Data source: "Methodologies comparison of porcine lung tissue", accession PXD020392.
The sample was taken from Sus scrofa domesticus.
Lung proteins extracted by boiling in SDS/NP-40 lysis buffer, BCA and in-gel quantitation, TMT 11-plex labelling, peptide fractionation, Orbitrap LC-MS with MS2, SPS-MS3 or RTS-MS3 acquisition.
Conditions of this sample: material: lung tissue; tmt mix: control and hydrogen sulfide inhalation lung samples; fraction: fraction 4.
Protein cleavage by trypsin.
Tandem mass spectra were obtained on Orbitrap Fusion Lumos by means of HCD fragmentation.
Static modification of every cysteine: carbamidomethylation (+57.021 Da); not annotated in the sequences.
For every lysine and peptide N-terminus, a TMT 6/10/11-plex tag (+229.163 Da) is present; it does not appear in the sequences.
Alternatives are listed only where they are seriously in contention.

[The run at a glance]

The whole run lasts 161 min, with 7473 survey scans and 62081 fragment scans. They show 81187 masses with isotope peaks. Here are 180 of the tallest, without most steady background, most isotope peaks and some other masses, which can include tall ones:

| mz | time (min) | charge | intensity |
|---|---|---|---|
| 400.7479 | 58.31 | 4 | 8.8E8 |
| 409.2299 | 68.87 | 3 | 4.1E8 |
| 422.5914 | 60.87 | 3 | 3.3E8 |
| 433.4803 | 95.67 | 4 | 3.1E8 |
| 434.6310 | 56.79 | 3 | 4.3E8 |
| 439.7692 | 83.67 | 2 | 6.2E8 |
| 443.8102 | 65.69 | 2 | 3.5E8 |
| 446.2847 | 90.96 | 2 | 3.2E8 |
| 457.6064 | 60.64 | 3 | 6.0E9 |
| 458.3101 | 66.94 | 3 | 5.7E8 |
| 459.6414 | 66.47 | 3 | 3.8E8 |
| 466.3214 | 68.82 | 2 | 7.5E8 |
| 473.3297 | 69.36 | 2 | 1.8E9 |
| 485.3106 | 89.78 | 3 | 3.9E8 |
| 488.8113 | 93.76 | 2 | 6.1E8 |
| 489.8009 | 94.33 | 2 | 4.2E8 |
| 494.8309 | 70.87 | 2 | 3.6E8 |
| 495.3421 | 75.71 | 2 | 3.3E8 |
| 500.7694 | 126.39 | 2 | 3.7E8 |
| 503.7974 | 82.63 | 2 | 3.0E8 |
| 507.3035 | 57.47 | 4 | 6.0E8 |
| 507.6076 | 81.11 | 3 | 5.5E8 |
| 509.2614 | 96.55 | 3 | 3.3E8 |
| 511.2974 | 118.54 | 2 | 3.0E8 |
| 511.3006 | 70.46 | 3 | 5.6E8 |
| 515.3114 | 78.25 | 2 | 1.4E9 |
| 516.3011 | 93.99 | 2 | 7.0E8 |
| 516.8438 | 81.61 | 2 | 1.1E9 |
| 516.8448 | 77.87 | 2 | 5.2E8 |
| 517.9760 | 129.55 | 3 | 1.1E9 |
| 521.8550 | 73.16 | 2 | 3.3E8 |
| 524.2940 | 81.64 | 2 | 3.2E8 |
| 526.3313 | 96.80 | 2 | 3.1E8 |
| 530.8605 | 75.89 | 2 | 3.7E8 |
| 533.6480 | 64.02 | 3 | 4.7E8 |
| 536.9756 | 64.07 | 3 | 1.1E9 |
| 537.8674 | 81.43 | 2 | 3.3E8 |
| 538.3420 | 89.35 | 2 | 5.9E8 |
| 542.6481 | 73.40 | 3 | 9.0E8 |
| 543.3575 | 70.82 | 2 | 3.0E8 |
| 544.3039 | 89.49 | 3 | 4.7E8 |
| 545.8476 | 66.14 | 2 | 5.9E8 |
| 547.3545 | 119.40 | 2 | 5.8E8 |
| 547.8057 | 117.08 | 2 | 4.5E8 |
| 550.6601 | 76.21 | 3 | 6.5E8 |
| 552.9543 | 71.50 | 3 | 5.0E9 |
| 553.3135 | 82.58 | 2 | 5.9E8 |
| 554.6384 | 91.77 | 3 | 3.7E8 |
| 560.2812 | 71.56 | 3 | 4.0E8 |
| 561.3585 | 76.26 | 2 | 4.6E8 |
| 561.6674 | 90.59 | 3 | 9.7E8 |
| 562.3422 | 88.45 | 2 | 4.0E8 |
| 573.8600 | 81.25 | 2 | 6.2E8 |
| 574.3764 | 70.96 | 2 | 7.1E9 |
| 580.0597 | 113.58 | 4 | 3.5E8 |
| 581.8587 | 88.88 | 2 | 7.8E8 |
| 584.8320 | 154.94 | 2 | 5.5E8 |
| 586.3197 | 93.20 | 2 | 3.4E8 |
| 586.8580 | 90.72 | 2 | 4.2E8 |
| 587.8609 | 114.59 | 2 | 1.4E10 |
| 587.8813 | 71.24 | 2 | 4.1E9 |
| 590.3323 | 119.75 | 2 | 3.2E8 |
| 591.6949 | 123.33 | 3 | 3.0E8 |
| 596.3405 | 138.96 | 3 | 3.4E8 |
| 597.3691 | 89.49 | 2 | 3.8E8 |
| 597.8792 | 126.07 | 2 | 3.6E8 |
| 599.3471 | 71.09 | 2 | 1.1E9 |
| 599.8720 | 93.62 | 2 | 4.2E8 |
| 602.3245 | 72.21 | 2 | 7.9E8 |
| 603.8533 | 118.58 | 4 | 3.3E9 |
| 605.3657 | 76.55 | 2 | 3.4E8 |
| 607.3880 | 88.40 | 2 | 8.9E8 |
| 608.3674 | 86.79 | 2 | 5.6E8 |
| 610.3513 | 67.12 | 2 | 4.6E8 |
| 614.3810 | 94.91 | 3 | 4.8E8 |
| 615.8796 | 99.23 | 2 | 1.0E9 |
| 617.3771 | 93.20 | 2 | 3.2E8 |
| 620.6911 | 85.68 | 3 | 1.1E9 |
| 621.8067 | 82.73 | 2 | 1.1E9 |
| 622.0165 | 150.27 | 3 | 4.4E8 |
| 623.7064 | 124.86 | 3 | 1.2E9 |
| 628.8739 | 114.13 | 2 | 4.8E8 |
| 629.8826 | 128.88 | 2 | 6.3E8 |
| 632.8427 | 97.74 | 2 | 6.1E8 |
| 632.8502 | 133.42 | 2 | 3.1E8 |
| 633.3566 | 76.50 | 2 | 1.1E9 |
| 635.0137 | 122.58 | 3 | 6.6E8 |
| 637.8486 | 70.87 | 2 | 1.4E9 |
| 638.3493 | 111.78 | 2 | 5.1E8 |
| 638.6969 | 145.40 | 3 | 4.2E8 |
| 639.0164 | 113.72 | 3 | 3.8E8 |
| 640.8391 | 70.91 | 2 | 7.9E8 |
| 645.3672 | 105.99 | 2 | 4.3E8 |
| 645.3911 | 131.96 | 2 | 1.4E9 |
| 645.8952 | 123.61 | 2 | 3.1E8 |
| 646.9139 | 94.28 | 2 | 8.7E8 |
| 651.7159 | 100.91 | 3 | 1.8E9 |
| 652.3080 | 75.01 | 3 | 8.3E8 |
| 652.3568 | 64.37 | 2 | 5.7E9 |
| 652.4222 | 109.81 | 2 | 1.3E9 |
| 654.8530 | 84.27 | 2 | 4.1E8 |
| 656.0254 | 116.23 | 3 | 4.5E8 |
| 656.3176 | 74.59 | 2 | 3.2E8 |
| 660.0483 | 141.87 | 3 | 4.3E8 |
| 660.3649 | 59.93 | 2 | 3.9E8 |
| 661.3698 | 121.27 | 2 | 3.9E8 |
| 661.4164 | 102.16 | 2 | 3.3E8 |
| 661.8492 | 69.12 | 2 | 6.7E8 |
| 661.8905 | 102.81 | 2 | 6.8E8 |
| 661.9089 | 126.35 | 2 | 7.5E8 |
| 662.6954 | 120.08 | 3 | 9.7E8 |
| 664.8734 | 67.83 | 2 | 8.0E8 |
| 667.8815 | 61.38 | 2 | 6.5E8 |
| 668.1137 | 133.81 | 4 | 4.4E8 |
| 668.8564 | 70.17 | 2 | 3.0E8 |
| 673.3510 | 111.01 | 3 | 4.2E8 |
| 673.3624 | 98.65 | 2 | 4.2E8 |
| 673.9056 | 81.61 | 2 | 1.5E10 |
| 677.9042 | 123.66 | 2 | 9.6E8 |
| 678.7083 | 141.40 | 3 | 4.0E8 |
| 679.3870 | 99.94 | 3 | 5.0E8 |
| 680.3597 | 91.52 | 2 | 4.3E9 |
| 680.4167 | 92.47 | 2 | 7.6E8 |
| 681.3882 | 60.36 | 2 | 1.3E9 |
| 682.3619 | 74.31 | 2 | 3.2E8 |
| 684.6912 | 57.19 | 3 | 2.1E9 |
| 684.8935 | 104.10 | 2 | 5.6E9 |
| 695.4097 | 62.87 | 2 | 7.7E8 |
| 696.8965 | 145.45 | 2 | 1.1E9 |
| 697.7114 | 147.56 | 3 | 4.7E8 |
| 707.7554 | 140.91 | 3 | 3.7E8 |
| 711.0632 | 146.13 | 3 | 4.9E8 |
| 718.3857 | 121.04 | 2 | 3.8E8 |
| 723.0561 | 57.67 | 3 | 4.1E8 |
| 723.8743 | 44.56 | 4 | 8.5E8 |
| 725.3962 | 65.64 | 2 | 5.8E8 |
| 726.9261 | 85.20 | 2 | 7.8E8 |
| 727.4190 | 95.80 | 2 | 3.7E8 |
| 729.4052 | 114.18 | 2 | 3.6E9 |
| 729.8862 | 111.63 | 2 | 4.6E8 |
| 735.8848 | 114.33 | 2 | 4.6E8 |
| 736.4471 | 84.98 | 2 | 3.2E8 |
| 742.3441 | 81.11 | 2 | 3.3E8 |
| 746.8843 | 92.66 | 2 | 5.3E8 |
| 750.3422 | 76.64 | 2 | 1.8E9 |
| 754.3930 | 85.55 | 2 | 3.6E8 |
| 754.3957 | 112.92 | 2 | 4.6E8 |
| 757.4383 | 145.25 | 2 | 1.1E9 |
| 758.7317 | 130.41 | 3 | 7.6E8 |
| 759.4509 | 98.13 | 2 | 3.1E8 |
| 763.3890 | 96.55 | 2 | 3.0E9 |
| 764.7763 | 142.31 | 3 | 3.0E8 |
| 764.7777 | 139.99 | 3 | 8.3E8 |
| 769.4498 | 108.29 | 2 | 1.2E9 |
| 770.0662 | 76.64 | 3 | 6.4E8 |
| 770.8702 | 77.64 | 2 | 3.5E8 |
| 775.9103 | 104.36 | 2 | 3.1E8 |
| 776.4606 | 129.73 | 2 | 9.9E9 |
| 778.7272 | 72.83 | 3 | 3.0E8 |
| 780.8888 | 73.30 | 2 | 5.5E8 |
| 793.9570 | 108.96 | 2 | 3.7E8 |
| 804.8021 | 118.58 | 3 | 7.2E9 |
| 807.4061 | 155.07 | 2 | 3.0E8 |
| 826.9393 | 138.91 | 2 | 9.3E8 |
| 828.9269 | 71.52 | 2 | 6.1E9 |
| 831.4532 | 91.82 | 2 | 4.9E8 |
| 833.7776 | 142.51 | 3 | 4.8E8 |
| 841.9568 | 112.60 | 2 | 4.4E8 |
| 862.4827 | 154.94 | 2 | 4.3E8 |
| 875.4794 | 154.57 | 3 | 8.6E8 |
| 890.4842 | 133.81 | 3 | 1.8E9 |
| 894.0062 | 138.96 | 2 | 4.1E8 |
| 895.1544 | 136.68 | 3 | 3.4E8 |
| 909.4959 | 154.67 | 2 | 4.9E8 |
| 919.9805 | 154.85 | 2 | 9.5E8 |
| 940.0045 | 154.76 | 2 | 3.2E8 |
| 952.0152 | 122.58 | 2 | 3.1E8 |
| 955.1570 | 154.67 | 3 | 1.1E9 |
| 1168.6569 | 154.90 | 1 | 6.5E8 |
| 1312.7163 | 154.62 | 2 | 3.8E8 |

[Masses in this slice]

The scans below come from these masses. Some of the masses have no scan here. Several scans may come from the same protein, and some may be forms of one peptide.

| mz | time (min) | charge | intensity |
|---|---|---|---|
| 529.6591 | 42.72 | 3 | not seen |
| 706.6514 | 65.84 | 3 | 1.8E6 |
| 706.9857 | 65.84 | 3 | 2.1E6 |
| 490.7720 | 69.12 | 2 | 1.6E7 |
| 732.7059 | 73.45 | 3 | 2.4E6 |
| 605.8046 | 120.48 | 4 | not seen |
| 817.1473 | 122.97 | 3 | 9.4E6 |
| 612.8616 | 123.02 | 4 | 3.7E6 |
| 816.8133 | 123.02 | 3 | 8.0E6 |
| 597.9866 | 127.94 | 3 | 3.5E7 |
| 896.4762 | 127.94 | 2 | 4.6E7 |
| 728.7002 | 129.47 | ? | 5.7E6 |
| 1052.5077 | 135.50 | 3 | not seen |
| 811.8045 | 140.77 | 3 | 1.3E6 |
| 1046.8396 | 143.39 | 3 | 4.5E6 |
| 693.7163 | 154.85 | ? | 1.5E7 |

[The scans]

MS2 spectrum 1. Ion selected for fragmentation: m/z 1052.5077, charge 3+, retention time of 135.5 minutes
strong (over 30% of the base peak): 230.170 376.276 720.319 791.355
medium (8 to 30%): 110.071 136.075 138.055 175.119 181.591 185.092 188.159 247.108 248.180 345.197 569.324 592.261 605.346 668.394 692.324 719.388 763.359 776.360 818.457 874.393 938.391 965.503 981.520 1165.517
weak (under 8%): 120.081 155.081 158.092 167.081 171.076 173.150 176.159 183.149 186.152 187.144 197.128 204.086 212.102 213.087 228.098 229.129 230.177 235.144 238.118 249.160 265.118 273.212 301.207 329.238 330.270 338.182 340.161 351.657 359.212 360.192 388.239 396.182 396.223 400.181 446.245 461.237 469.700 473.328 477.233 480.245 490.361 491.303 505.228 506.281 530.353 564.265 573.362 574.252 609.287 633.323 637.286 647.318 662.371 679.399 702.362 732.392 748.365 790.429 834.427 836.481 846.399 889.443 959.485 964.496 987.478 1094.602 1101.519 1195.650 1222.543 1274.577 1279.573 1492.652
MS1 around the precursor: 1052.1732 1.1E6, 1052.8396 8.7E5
Fragment annotation:
* 136.075 = Imm-Y
* 230.170 = whole tag
* 345.197 = b1+
* 376.276 = y1+
* 400.181 = internal-LNGD
* 477.233 = a2+
* 491.303 = y2+
* 505.228 = b2+
* 564.265 = a3+
* 574.252 = b3-H2O+
* 592.261 = b3+
* 605.346 = y3+
* 692.324 = a4+
* 702.362 = y4-NH3+
* 719.388 = y4+
* 720.319 = b4+
* 763.359 = a5+
* 791.355 = b5+
* 818.457 = y5+
* 874.393 = b6-CH4SO+
* 938.391 = b6+
* 964.496 = y6-NH3+
* 965.503 = y6-NH3+ isotope
* 981.520 = y6+
* 987.478 = b7-CH4SO+
* 1094.602 = y7+
* 1101.519 = b8-CH4SO+
* 1165.517 = b8+
* 1195.650 = y8+
* 1222.543 = b9+
ID: DCSQAM(+15.99)LNGDTTSGLYTIYVNNDK with an M+1 precursor (confidence 0.99)
Protein: Tenascin (TNC, Q29116)

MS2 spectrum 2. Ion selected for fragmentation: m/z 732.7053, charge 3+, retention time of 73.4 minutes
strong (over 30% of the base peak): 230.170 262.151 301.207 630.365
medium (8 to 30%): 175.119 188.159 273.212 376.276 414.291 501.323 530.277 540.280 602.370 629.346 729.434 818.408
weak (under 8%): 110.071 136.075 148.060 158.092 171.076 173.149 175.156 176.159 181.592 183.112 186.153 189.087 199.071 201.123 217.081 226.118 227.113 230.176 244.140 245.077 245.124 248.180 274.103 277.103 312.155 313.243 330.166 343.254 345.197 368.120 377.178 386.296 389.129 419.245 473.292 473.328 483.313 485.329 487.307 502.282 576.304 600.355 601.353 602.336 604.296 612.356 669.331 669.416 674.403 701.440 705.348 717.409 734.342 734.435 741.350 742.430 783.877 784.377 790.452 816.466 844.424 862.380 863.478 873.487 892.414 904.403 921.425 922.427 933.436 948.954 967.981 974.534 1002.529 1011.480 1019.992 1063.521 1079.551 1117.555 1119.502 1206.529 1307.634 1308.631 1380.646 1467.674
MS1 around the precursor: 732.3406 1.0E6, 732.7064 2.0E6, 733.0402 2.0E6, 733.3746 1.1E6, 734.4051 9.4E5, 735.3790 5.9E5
Fragment annotation:
* 158.092 = y1-NH3+
* 175.119 = y1+
* 183.112 = internal-LS-H2O
* 189.087 = internal-SE-CO
* 199.071 = internal-SE-H2O
* 201.123 = internal-LS
* 217.081 = internal-SE
* 230.170 = whole tag
* 244.140 = y2-H2O+
* 245.077 = internal-ED
* 245.124 = y2-NH3+
* 262.151 = y2+
* 273.212 = a1+
* 274.103 = internal-SGE
* 301.207 = b1+
* 312.155 = internal-LSE-H2O
* 330.166 = internal-LSE
* 377.178 = y3+
* 386.296 = a2+
* 389.129 = internal-SGED
* 414.291 = b2+
* 473.292 = internal-KD
* 473.328 = a3+
* 483.313 = b3-H2O+
* 487.307 = internal-EK
* 501.323 = b3+
* 540.280 = y7++
* 602.336 = internal-EKD
* 602.370 = a4+
* 612.356 = b4-H2O+
* 630.365 = b4+
* 701.440 = a5+
* 717.409 = y4-NH3+
* 729.434 = b5+
* 734.342 = y11++
* 734.435 = y4+
* 783.877 = y12++
* 784.377 = y12++ isotope
* 816.466 = b6+
* 863.478 = y5+
* 873.487 = b7+
* 967.981 = b14++
* 974.534 = a8+
* 1002.529 = b8+
* 1079.551 = y7+
* 1117.555 = b9+
* 1380.646 = y10+
* 1467.674 = y11+
ID: ALSEVSGEDSEEKDSR (confidence 0.99)
Protein: Volume-regulated anion channel subunit LRRC8C (LRRC8C, A0A8D0YKB9)

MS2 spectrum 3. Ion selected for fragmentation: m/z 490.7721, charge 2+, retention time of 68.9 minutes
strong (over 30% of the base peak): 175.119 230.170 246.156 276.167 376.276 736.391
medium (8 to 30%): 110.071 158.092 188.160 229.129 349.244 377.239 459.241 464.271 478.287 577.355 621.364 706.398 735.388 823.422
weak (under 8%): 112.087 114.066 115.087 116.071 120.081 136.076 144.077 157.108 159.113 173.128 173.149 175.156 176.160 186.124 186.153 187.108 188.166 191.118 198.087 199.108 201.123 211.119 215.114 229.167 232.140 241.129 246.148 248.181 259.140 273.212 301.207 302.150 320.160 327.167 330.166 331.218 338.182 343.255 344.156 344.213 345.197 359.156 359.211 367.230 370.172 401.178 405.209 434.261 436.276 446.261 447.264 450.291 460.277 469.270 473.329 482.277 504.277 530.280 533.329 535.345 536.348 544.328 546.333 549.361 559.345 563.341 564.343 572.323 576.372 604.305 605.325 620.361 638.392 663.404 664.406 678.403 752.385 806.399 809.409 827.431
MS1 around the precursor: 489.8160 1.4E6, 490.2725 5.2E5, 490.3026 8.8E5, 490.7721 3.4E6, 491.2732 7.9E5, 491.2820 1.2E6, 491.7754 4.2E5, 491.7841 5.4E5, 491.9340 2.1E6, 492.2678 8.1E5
Fragment annotation:
* 112.087 = Imm-R-NH3
* 120.081 = Imm-F
* 157.108 = y1-H2O+
* 158.092 = y1-NH3+
* 175.119 = y1+
* 229.129 = y2-NH3+
* 230.170 = whole tag
* 246.156 = y2+
* 259.140 = y5++
* 344.156 = y3-NH3+
* 349.244 = a1+
* 359.156 = internal-SVGD
* 377.239 = b1+
* 401.178 = y4-NH3+
* 436.276 = a2+
* 446.261 = b2-H2O+
* 464.271 = b2+
* 535.345 = a3+
* 563.341 = b3+
* 604.305 = y6+
* 620.361 = b4+
* 735.388 = b5+
ID: FSVGDAR (confidence 0.95)
Protein: Tenascin (TNC, Q29116)

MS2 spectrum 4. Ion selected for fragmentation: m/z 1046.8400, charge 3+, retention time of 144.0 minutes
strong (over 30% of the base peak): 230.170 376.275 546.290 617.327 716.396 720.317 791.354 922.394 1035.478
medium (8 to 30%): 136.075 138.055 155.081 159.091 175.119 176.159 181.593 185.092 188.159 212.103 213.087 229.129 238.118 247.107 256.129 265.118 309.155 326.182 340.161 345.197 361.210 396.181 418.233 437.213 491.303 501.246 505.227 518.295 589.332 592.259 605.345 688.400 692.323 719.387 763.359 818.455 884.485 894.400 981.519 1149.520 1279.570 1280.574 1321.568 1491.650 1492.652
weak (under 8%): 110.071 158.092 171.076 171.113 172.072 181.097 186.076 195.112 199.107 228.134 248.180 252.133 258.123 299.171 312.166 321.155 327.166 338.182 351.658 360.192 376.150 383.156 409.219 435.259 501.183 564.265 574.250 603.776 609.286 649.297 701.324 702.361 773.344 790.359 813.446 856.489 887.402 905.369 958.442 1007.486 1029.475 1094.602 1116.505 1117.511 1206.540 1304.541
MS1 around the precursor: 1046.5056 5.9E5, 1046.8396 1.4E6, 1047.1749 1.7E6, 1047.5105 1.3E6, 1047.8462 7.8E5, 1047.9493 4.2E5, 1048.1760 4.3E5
Fragment annotation:
* 136.075 = Imm-Y
* 230.170 = whole tag
* 345.197 = b1+
* 376.275 = y1+
* 491.303 = y2+
* 505.227 = b2+
* 564.265 = a3+
* 574.250 = b3-H2O+
* 592.259 = b3+
* 605.345 = y3+
* 692.323 = a4+
* 702.361 = y4-NH3+
* 719.387 = y4+
* 720.317 = b4+
* 763.359 = a5+
* 773.344 = b5-H2O+
* 791.354 = b5+
* 818.455 = y5+
* 894.400 = a6+
* 905.369 = b6-NH3+
* 922.394 = b6+
* 981.519 = y6+
* 1007.486 = a7+
* 1035.478 = b7+
* 1094.602 = y7+
* 1149.520 = b8+
* 1206.540 = b9+
* 1304.541 = b10-NH3+
* 1321.568 = b10+
ID: DCSQAMLNGDTTSGLYTIYVNNDK (confidence 0.99)
Protein: Tenascin (TNC, Q29116)

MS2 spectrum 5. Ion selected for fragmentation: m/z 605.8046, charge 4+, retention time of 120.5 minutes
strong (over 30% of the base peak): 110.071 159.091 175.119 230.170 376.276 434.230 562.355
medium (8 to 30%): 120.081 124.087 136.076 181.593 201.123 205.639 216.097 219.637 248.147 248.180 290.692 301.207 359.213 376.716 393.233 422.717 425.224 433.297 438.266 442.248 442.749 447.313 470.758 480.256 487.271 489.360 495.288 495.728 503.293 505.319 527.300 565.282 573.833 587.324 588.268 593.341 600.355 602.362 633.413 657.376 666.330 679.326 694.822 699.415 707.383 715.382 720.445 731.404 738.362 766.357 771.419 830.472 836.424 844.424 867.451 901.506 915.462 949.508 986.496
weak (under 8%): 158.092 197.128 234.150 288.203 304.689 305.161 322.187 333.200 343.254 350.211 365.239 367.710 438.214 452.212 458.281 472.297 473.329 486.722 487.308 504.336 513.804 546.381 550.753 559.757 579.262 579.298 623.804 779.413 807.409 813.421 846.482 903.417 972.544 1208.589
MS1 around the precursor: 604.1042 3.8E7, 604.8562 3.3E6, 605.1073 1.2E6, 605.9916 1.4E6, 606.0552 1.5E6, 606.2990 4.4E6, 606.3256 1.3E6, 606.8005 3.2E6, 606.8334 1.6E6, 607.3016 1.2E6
Fragment annotation:
* 110.071 = Imm-H
* 120.081 = Imm-F
* 136.076 = Imm-Y
* 159.091 = Imm-W
* 230.170 = whole tag
* 350.211 = y3++
* 365.239 = a1+
* 376.276 = y1+
* 393.233 = b1+
* 452.212 = b6++
* 486.722 = b7-H2O++
* 495.728 = b7++
* 550.753 = b8-H2O++
* 559.757 = b8++
* 562.355 = y2+
* 565.282 = b3+
* 579.262 = b9-H2O++
* 588.268 = b9++
* 679.326 = b4+
* 694.822 = b11++
* 699.415 = y3+
* 738.362 = a5+
* 766.357 = b5+
* 846.482 = y4+
* 903.417 = b6+
ID: YGDNSHSQGVNWFHWK (confidence 0.99)
Protein: Tenascin (TNC, Q29116)

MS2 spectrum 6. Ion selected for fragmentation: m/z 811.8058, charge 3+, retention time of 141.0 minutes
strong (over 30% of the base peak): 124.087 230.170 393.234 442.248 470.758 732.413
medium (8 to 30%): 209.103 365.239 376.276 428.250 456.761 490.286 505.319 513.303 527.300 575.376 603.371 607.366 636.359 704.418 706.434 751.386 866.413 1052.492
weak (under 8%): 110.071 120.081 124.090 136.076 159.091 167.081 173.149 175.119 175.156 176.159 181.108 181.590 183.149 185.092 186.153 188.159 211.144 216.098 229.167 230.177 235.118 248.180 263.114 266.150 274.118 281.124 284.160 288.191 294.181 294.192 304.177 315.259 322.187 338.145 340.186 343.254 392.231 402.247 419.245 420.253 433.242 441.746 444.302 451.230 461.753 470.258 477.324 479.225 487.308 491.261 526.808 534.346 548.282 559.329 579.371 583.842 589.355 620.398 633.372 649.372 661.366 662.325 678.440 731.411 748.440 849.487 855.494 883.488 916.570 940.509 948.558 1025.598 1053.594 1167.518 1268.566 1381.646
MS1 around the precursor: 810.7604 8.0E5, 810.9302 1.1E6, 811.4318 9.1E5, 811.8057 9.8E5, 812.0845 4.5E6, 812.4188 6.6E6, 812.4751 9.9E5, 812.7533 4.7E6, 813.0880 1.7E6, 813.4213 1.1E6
Fragment annotation:
* 136.076 = Imm-Y
* 230.170 = whole tag
* 315.259 = a1+
* 343.254 = b1+
* 376.276 = y1+
* 444.302 = b2+
* 477.324 = y2+
* 534.346 = y3+
* 579.371 = a3+
* 589.355 = b3-H2O+
* 607.366 = b3+
* 649.372 = y4+
* 678.440 = a4+
* 706.434 = b4+
* 731.411 = y5-NH3+
* 748.440 = y5+
* 849.487 = y6+
* 916.570 = b6+
* 948.558 = y7+
ID: ITYVPITGGAPSVVTVDGTK (confidence 0.90)
Protein: Tenascin (TNC, Q29116)

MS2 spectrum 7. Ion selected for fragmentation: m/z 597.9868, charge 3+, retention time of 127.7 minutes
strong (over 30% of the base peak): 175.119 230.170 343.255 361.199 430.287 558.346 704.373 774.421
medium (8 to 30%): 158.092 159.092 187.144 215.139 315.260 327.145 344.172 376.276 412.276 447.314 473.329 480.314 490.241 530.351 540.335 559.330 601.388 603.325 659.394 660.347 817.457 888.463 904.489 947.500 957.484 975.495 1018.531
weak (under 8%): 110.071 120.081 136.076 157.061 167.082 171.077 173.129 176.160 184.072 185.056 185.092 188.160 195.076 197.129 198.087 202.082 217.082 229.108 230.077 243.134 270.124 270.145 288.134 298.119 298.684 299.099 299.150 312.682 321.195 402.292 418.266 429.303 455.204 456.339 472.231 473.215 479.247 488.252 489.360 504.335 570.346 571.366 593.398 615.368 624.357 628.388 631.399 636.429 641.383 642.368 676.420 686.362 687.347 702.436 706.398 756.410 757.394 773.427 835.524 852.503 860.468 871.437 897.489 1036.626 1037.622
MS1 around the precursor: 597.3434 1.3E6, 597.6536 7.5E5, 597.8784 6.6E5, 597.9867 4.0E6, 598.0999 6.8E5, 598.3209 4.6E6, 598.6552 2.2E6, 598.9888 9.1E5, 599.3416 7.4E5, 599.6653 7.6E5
Fragment annotation:
* 158.092 = y1-NH3+
* 159.092 = Imm-W
* 175.119 = y1+
* 184.072 = internal-NS-H2O
* 187.144 = internal-IT-CO
* 197.129 = internal-IT-H2O
* 202.082 = internal-NS
* 215.139 = internal-IT
* 217.082 = internal-TD
* 230.077 = internal-DN
* 230.170 = whole tag
* 243.134 = internal-LE
* 315.260 = a1+
* 343.255 = b1+
* 344.172 = y2-NH3+
* 361.199 = y2+
* 402.292 = a2+
* 412.276 = b2-H2O+
* 430.287 = b2+
* 472.231 = y3-H2O+
* 473.215 = y3-NH3+
* 490.241 = y3+
* 530.351 = a3+
* 540.335 = b3-H2O+
* 558.346 = b3+
* 603.325 = y4+
* 631.399 = a4+
* 641.383 = b4-H2O+
* 642.368 = b4-NH3+
* 659.394 = b4+
* 686.362 = y5-H2O+
* 687.347 = y5-NH3+
* 704.373 = y5+
* 756.410 = b5-H2O+
* 757.394 = b5-NH3+
* 774.421 = b5+
* 817.457 = y6+
* 860.468 = a6+
* 871.437 = b6-NH3+
* 888.463 = b6+
* 904.489 = y7+
* 947.500 = a7+
* 957.484 = b7-H2O+
* 975.495 = b7+
* 1018.531 = y8+
ID: ISQTDNSITLEWR (confidence 0.99)
Protein: Tenascin (TNC, Q29116)

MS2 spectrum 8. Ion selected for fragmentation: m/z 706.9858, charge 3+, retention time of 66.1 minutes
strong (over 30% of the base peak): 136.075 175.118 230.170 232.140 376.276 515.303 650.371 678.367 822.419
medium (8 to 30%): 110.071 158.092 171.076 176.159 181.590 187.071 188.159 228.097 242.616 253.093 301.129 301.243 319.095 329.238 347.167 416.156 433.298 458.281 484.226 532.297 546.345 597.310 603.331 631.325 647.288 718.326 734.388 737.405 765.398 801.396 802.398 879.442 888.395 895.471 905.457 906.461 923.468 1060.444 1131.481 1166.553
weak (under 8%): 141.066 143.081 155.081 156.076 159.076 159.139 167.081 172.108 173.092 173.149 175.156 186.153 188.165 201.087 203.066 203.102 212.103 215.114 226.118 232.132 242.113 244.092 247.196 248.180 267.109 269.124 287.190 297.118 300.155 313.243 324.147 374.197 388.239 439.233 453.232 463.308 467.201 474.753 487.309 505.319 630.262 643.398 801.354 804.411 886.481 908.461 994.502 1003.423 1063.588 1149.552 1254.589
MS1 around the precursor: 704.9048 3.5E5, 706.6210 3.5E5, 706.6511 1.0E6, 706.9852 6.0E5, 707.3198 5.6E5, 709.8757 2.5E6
Fragment annotation:
* 110.071 = Imm-H
* 136.075 = Imm-Y
* 141.066 = internal-GT-H2O
* 155.081 = internal-TA-H2O
* 158.092 = y1-NH3+
* 159.076 = internal-GT
* 173.092 = internal-TA
* 175.118 = y1+
* 187.071 = internal-EG
* 203.066 = internal-DS
* 215.114 = y2-NH3+
* 230.170 = whole tag
* 232.140 = y2+
* 242.616 = y4++
* 244.092 = internal-AGD
* 253.093 = internal-HN(+0.98)
* 301.129 = internal-YH
* 301.243 = a1+
* 324.147 = y5++
* 329.238 = b1+
* 347.167 = y3+
* 416.156 = internal-YHN(+0.98)
* 458.281 = b2+
* 467.201 = y4-NH3+
* 484.226 = y4+
* 487.309 = a3+
* 515.303 = b3+
* 630.262 = y5-NH3+
* 647.288 = y5+
* 650.371 = a4+
* 678.367 = b4+
* 718.326 = y6+
* 737.405 = a5+
* 765.398 = b5+
* 804.411 = b6-H2O+
* 822.419 = b6+
* 888.395 = y8-CH4SO+
* 895.471 = a7+
* 905.457 = b7-H2O+
* 906.461 = b7-H2O+ isotope
* 923.468 = b7+
* 994.502 = b8+
* 1003.423 = y9-CH4SO+
* 1060.444 = y10-CH4SO+
* 1131.481 = y11-CH4SO+
* 1166.553 = b10+
ID: VEGYSGTAGDSM(+15.99)AYHN(+0.98)GR with an M+1 precursor (confidence 0.90)
Protein: Tenascin (TNC, Q29116)

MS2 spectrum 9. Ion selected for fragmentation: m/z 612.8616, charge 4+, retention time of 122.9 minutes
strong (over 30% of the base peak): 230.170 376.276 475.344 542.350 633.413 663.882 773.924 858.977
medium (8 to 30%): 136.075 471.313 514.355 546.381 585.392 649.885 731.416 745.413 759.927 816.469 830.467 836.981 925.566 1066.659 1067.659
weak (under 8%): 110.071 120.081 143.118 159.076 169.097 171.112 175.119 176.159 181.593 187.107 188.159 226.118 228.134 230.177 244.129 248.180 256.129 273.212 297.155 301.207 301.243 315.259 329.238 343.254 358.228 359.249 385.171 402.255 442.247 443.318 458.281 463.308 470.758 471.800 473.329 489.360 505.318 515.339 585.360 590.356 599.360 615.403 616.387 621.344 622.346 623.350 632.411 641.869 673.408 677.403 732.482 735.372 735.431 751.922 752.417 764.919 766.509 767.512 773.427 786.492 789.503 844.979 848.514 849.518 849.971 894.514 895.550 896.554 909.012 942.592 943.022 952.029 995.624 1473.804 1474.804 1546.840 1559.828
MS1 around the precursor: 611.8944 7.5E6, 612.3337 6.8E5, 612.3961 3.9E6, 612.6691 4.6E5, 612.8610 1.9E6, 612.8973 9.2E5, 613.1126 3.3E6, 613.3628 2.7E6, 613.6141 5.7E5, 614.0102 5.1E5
Fragment annotation:
* 136.075 = Imm-Y
* 143.118 = internal-GL-CO
* 159.076 = internal-TG
* 169.097 = internal-VS-H2O
* 171.112 = internal-GL
* 187.107 = internal-VS
* 226.118 = internal-GVS-H2O
* 228.134 = internal-GIG
* 230.170 = whole tag
* 244.129 = internal-GVS
* 256.129 = internal-PGT
* 273.212 = a1+
* 301.207 = b1+
* 358.228 = y5-NH3++
* 359.249 = y1-NH3+
* 376.276 = y1+
* 385.171 = internal-PGTE
* 402.255 = b2+
* 471.800 = b7++
* 475.344 = y2+
* 515.339 = b3+
* 546.381 = y3+
* 590.356 = b10-H2O++
* 599.360 = b10++
* 615.403 = y4-H2O+
* 616.387 = b4+
* 633.413 = y4+
* 663.882 = b11++
* 673.408 = b5+
* 732.482 = y5+
* 745.413 = b12++
* 764.919 = b13-H2O++
* 773.924 = b13++
* 786.492 = b6+
* 789.503 = y6+
* 830.467 = b14++
* 849.971 = b15-H2O++
* 858.977 = b15++
* 925.566 = b7-NH3+
* 942.592 = b7+
* 943.022 = b17-H2O++
* 952.029 = b17++
* 1546.840 = b13+
ID: ATLTGLRPGTEYGIGVSAVK (confidence 0.99)
Protein: Tenascin (TNC, Q29116)

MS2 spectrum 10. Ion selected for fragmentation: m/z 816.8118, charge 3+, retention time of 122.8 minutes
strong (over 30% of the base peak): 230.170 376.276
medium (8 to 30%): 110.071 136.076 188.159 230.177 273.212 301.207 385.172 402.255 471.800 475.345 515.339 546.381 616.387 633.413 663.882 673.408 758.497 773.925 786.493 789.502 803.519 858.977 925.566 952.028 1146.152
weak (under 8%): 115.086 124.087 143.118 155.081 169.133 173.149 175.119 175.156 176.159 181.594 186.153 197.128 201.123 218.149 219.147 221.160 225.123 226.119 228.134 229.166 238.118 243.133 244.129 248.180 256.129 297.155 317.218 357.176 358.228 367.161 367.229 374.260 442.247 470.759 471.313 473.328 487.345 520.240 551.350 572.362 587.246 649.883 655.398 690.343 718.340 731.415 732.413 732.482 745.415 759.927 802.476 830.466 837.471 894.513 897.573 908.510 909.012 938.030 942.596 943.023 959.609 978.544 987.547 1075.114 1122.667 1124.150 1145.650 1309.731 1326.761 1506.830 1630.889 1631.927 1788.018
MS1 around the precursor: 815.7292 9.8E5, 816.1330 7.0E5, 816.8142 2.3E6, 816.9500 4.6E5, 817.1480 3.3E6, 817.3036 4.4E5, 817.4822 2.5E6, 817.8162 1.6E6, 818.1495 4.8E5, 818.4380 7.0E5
The same neutral mass as scan 9, at another charge and at about the same time. Shared peaks include that scan's b15++, b17++, y1+, y2+, y3+, y4+, y5+ and y6+.
Fragment annotation:
* 136.076 = Imm-Y
* 155.081 = internal-PG
* 226.119 = internal-GVS-H2O
* 228.134 = internal-GIG
* 230.170 = whole tag
* 238.118 = internal-PGT-H2O
* 244.129 = internal-GVS
* 256.129 = internal-PGT
* 273.212 = a1+
* 301.207 = b1+
* 358.228 = y5-NH3++
* 374.260 = a2+
* 376.276 = y1+
* 385.172 = internal-PGTE
* 402.255 = b2+
* 471.800 = b7++
* 475.345 = y2+
* 487.345 = a3+
* 515.339 = b3+
* 546.381 = y3+
* 616.387 = b4+
* 633.413 = y4+
* 655.398 = b5-H2O+
* 663.882 = b11++
* 673.408 = b5+
* 732.482 = y5+
* 745.415 = b12++
* 758.497 = a6+
* 773.925 = b13++
* 786.493 = b6+
* 789.502 = y6+
* 830.466 = b14++
* 858.977 = b15++
* 908.510 = b16++
* 909.012 = b16++ isotope
* 925.566 = b7-NH3+
* 942.596 = b7+
* 943.023 = b17-H2O++
* 952.028 = b17++
* 959.609 = y8+
* 978.544 = b18-H2O++
* 987.547 = b18++
* 1122.667 = y9+
* 1309.731 = b11-NH3+
* 1326.761 = b11+
* 1506.830 = y13+
ID: ATLTGLRPGTEYGIGVSAVK (confidence 0.99)
Protein: Tenascin (TNC, Q29116)

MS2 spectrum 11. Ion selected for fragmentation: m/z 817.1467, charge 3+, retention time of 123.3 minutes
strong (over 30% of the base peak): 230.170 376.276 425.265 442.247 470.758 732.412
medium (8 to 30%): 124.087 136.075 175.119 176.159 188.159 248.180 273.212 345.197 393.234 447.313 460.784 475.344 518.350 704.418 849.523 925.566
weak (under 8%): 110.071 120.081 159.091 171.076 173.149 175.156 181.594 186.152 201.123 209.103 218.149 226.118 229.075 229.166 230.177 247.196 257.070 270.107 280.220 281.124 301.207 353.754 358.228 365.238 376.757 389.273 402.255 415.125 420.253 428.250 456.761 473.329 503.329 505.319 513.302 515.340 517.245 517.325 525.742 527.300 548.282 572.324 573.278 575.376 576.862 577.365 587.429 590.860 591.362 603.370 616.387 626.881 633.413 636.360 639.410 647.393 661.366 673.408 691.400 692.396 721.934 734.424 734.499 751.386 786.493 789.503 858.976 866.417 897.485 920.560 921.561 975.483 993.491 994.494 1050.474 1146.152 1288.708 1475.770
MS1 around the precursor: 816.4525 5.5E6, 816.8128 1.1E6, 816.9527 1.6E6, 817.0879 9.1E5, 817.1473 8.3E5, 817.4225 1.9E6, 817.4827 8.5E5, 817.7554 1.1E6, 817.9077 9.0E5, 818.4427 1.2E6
Fragment annotation:
* 136.075 = Imm-Y
* 230.170 = whole tag
* 273.212 = a1+
* 301.207 = b1+
* 358.228 = y5-NH3++
* 376.276 = y1+
* 402.255 = b2+
* 475.344 = y2+
* 515.340 = b3+
* 616.387 = b4+
* 633.413 = y4+
* 673.408 = b5+
* 786.493 = b6+
* 789.503 = y6+
* 858.976 = b15++
* 925.566 = b7-NH3+
ID: ATLTGLRPGTEYGIGVSAVK with an M+1 precursor (confidence 0.90)
Protein: Tenascin (TNC, Q29116)

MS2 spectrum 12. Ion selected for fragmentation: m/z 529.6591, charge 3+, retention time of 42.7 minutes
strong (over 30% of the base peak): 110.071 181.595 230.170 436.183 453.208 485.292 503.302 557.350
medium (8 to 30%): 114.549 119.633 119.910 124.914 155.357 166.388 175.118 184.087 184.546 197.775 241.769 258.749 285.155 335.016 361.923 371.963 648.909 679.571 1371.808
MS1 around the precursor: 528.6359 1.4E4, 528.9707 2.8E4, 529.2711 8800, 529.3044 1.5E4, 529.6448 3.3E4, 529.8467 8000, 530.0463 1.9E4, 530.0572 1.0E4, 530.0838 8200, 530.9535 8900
Fragment annotation: none
ID: unidentified

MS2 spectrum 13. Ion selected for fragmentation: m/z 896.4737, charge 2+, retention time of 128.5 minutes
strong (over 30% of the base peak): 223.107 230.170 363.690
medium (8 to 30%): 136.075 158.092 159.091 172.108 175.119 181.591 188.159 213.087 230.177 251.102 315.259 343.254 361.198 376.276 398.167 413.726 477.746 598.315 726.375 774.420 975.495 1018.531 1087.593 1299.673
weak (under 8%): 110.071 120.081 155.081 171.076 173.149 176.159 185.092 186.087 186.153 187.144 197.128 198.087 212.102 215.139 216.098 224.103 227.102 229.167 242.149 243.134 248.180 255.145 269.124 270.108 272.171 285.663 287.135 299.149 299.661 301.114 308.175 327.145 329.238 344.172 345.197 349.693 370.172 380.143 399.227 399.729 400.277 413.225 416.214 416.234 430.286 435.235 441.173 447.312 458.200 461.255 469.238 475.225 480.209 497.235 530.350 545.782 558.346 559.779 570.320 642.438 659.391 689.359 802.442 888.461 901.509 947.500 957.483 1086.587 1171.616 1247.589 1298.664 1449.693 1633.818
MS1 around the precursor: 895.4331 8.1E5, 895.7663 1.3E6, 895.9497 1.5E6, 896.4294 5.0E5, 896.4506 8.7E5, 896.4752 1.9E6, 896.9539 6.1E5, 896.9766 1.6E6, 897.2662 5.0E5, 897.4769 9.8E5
The same neutral mass as scan 7, in a different charge state. The peaks in common include that scan's b3+, b4+, b5+, b6+, b7+, y1+, y2+ and y8+.
Fragment annotation:
* 158.092 = y1-NH3+
* 159.091 = Imm-W
* 175.119 = y1+
* 230.170 = whole tag
* 315.259 = a1+
* 343.254 = b1+
* 344.172 = y2-NH3+
* 361.198 = y2+
* 416.214 = internal-NSIT
* 430.286 = b2+
* 530.350 = a3+
* 558.346 = b3+
* 659.391 = b4+
* 774.420 = b5+
* 888.461 = b6+
* 947.500 = a7+
* 957.483 = b7-H2O+
* 975.495 = b7+
* 1018.531 = y8+
* 1171.616 = b9-H2O+
* 1449.693 = y12+
ID: ISQTDNSITLEWR (confidence 0.99)
Protein: Tenascin (TNC, Q29116)

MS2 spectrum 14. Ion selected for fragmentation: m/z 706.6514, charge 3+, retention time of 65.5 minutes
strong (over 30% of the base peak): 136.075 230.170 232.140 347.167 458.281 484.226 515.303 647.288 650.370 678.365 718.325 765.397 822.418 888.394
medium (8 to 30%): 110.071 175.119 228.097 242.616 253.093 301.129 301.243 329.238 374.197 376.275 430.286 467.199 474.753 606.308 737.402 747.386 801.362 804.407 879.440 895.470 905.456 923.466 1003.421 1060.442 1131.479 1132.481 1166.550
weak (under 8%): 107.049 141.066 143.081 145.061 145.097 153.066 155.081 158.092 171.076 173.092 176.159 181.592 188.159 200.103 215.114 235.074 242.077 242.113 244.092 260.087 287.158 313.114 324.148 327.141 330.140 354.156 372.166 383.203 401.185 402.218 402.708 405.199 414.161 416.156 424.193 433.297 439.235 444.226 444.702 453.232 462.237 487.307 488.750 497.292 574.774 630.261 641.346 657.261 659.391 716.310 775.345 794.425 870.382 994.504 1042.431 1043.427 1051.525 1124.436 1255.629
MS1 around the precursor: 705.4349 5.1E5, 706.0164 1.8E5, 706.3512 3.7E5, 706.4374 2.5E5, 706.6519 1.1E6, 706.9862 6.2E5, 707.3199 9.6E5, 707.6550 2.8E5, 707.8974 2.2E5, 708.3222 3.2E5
Fragment annotation:
* 110.071 = Imm-H
* 136.075 = Imm-Y
* 145.061 = internal-SG
* 145.097 = internal-TA-CO
* 155.081 = internal-TA-H2O
* 158.092 = y1-NH3+
* 173.092 = internal-TA
* 175.119 = y1+
* 215.114 = y2-NH3+
* 230.170 = whole tag
* 232.140 = y2+
* 235.074 = internal-SM(+15.99)
* 242.077 = internal-GDS-H2O
* 242.616 = y4++
* 244.092 = internal-AGD
* 253.093 = internal-HN(+0.98)
* 260.087 = internal-GDS
* 301.129 = internal-YH
* 301.243 = a1+
* 324.148 = y5++
* 329.238 = b1+
* 330.140 = y3-NH3+
* 347.167 = y3+
* 372.166 = internal-AYH
* 416.156 = internal-YHN(+0.98)
* 430.286 = a2+
* 458.281 = b2+
* 467.199 = y4-NH3+
* 484.226 = y4+
* 487.307 = a3+
* 497.292 = b3-H2O+
* 515.303 = b3+
* 630.261 = y5-NH3+
* 647.288 = y5+
* 650.370 = a4+
* 678.365 = b4+
* 718.325 = y6+
* 737.402 = a5+
* 747.386 = b5-H2O+
* 765.397 = b5+
* 794.425 = a6+
* 801.362 = y7-CH4SO+
* 804.407 = b6-H2O+
* 822.418 = b6+
* 888.394 = y8-CH4SO+
* 895.470 = a7+
* 905.456 = b7-H2O+
* 923.466 = b7+
* 994.504 = b8+
* 1003.421 = y9-CH4SO+
* 1051.525 = b9+
* 1060.442 = y10-CH4SO+
* 1124.436 = y10+
* 1131.479 = y11-CH4SO+
* 1132.481 = y11-CH4SO+ isotope
* 1166.550 = b10+
ID: VEGYSGTAGDSM(+15.99)AYHN(+0.98)GR (confidence 0.99)
Protein: Tenascin (TNC, Q29116)

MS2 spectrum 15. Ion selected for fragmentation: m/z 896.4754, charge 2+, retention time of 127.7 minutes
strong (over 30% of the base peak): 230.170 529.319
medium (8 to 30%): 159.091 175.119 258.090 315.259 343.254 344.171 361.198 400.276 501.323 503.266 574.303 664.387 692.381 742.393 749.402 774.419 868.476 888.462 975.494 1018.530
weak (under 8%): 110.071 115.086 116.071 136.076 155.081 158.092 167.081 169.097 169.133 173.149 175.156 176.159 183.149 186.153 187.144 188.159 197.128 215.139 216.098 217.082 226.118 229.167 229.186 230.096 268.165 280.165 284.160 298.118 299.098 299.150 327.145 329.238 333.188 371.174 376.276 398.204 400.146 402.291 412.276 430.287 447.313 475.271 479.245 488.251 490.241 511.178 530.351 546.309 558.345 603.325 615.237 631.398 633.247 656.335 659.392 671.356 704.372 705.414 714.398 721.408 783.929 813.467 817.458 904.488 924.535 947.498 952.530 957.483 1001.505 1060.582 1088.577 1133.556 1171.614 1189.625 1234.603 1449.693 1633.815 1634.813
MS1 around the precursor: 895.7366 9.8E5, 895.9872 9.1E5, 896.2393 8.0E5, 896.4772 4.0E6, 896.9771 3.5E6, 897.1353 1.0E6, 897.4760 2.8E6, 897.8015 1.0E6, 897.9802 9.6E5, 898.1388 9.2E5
The same neutral mass as scan 7, in a different charge state and at about the same time. Recurring here: scan 7's y1+, y2+, y3+, y4+, y5+, y6+, y7+ and y8+.
Fragment annotation:
* 158.092 = y1-NH3+
* 159.091 = Imm-W
* 175.119 = y1+
* 230.170 = whole tag
* 315.259 = a1+
* 343.254 = b1+
* 344.171 = y2-NH3+
* 361.198 = y2+
* 402.291 = a2+
* 412.276 = b2-H2O+
* 430.287 = b2+
* 490.241 = y3+
* 530.351 = a3+
* 558.345 = b3+
* 603.325 = y4+
* 631.398 = a4+
* 659.392 = b4+
* 704.372 = y5+
* 774.419 = b5+
* 817.458 = y6+
* 888.462 = b6+
* 904.488 = y7+
* 947.498 = a7+
* 957.483 = b7-H2O+
* 975.494 = b7+
* 1001.505 = y8-NH3+
* 1018.530 = y8+
* 1060.582 = a8+
* 1088.577 = b8+
* 1133.556 = y9+
* 1171.614 = b9-H2O+
* 1189.625 = b9+
* 1234.603 = y10+
* 1449.693 = y12+
ID: ISQTDNSITLEWR (confidence 0.99)
Protein: Tenascin (TNC, Q29116)

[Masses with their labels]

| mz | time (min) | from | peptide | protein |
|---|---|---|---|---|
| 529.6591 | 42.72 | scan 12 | unknown | - |
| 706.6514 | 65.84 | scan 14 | VEGYSGTAGDSM(+15.99)AYHN(+0.98)GR | TNC |
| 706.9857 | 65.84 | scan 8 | VEGYSGTAGDSM(+15.99)AYHN(+0.98)GR with an M+1 precursor | TNC |
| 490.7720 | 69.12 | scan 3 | FSVGDAR | TNC |
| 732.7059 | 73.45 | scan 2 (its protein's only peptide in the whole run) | ALSEVSGEDSEEKDSR | LRRC8C (rests on one peptide) |
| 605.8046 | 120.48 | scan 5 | YGDNSHSQGVNWFHWK | TNC |
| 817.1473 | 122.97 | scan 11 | ATLTGLRPGTEYGIGVSAVK with an M+1 precursor | TNC |
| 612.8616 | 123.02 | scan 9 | ATLTGLRPGTEYGIGVSAVK | TNC |
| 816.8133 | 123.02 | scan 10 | ATLTGLRPGTEYGIGVSAVK | TNC |
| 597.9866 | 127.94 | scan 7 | ISQTDNSITLEWR | TNC |
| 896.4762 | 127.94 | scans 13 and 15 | ISQTDNSITLEWR | TNC |
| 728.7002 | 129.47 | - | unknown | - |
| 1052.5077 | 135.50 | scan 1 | DCSQAM(+15.99)LNGDTTSGLYTIYVNNDK with an M+1 precursor | TNC |
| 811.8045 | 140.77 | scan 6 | ITYVPITGGAPSVVTVDGTK | TNC |
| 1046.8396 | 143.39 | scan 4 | DCSQAMLNGDTTSGLYTIYVNNDK | TNC |
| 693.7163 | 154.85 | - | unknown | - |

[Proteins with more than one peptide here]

- Scans 1, 3, 4, 5, 6, 7, 8, 9, 10, 11, 13, 14 and 15: 7 peptides of Tenascin (TNC, Q29116). These scans cover residues 902-914, 950-969, 1287-1306, 1528-1551, 1635-1641, 1648-1665 and 1703-1718 of its 1746 residues.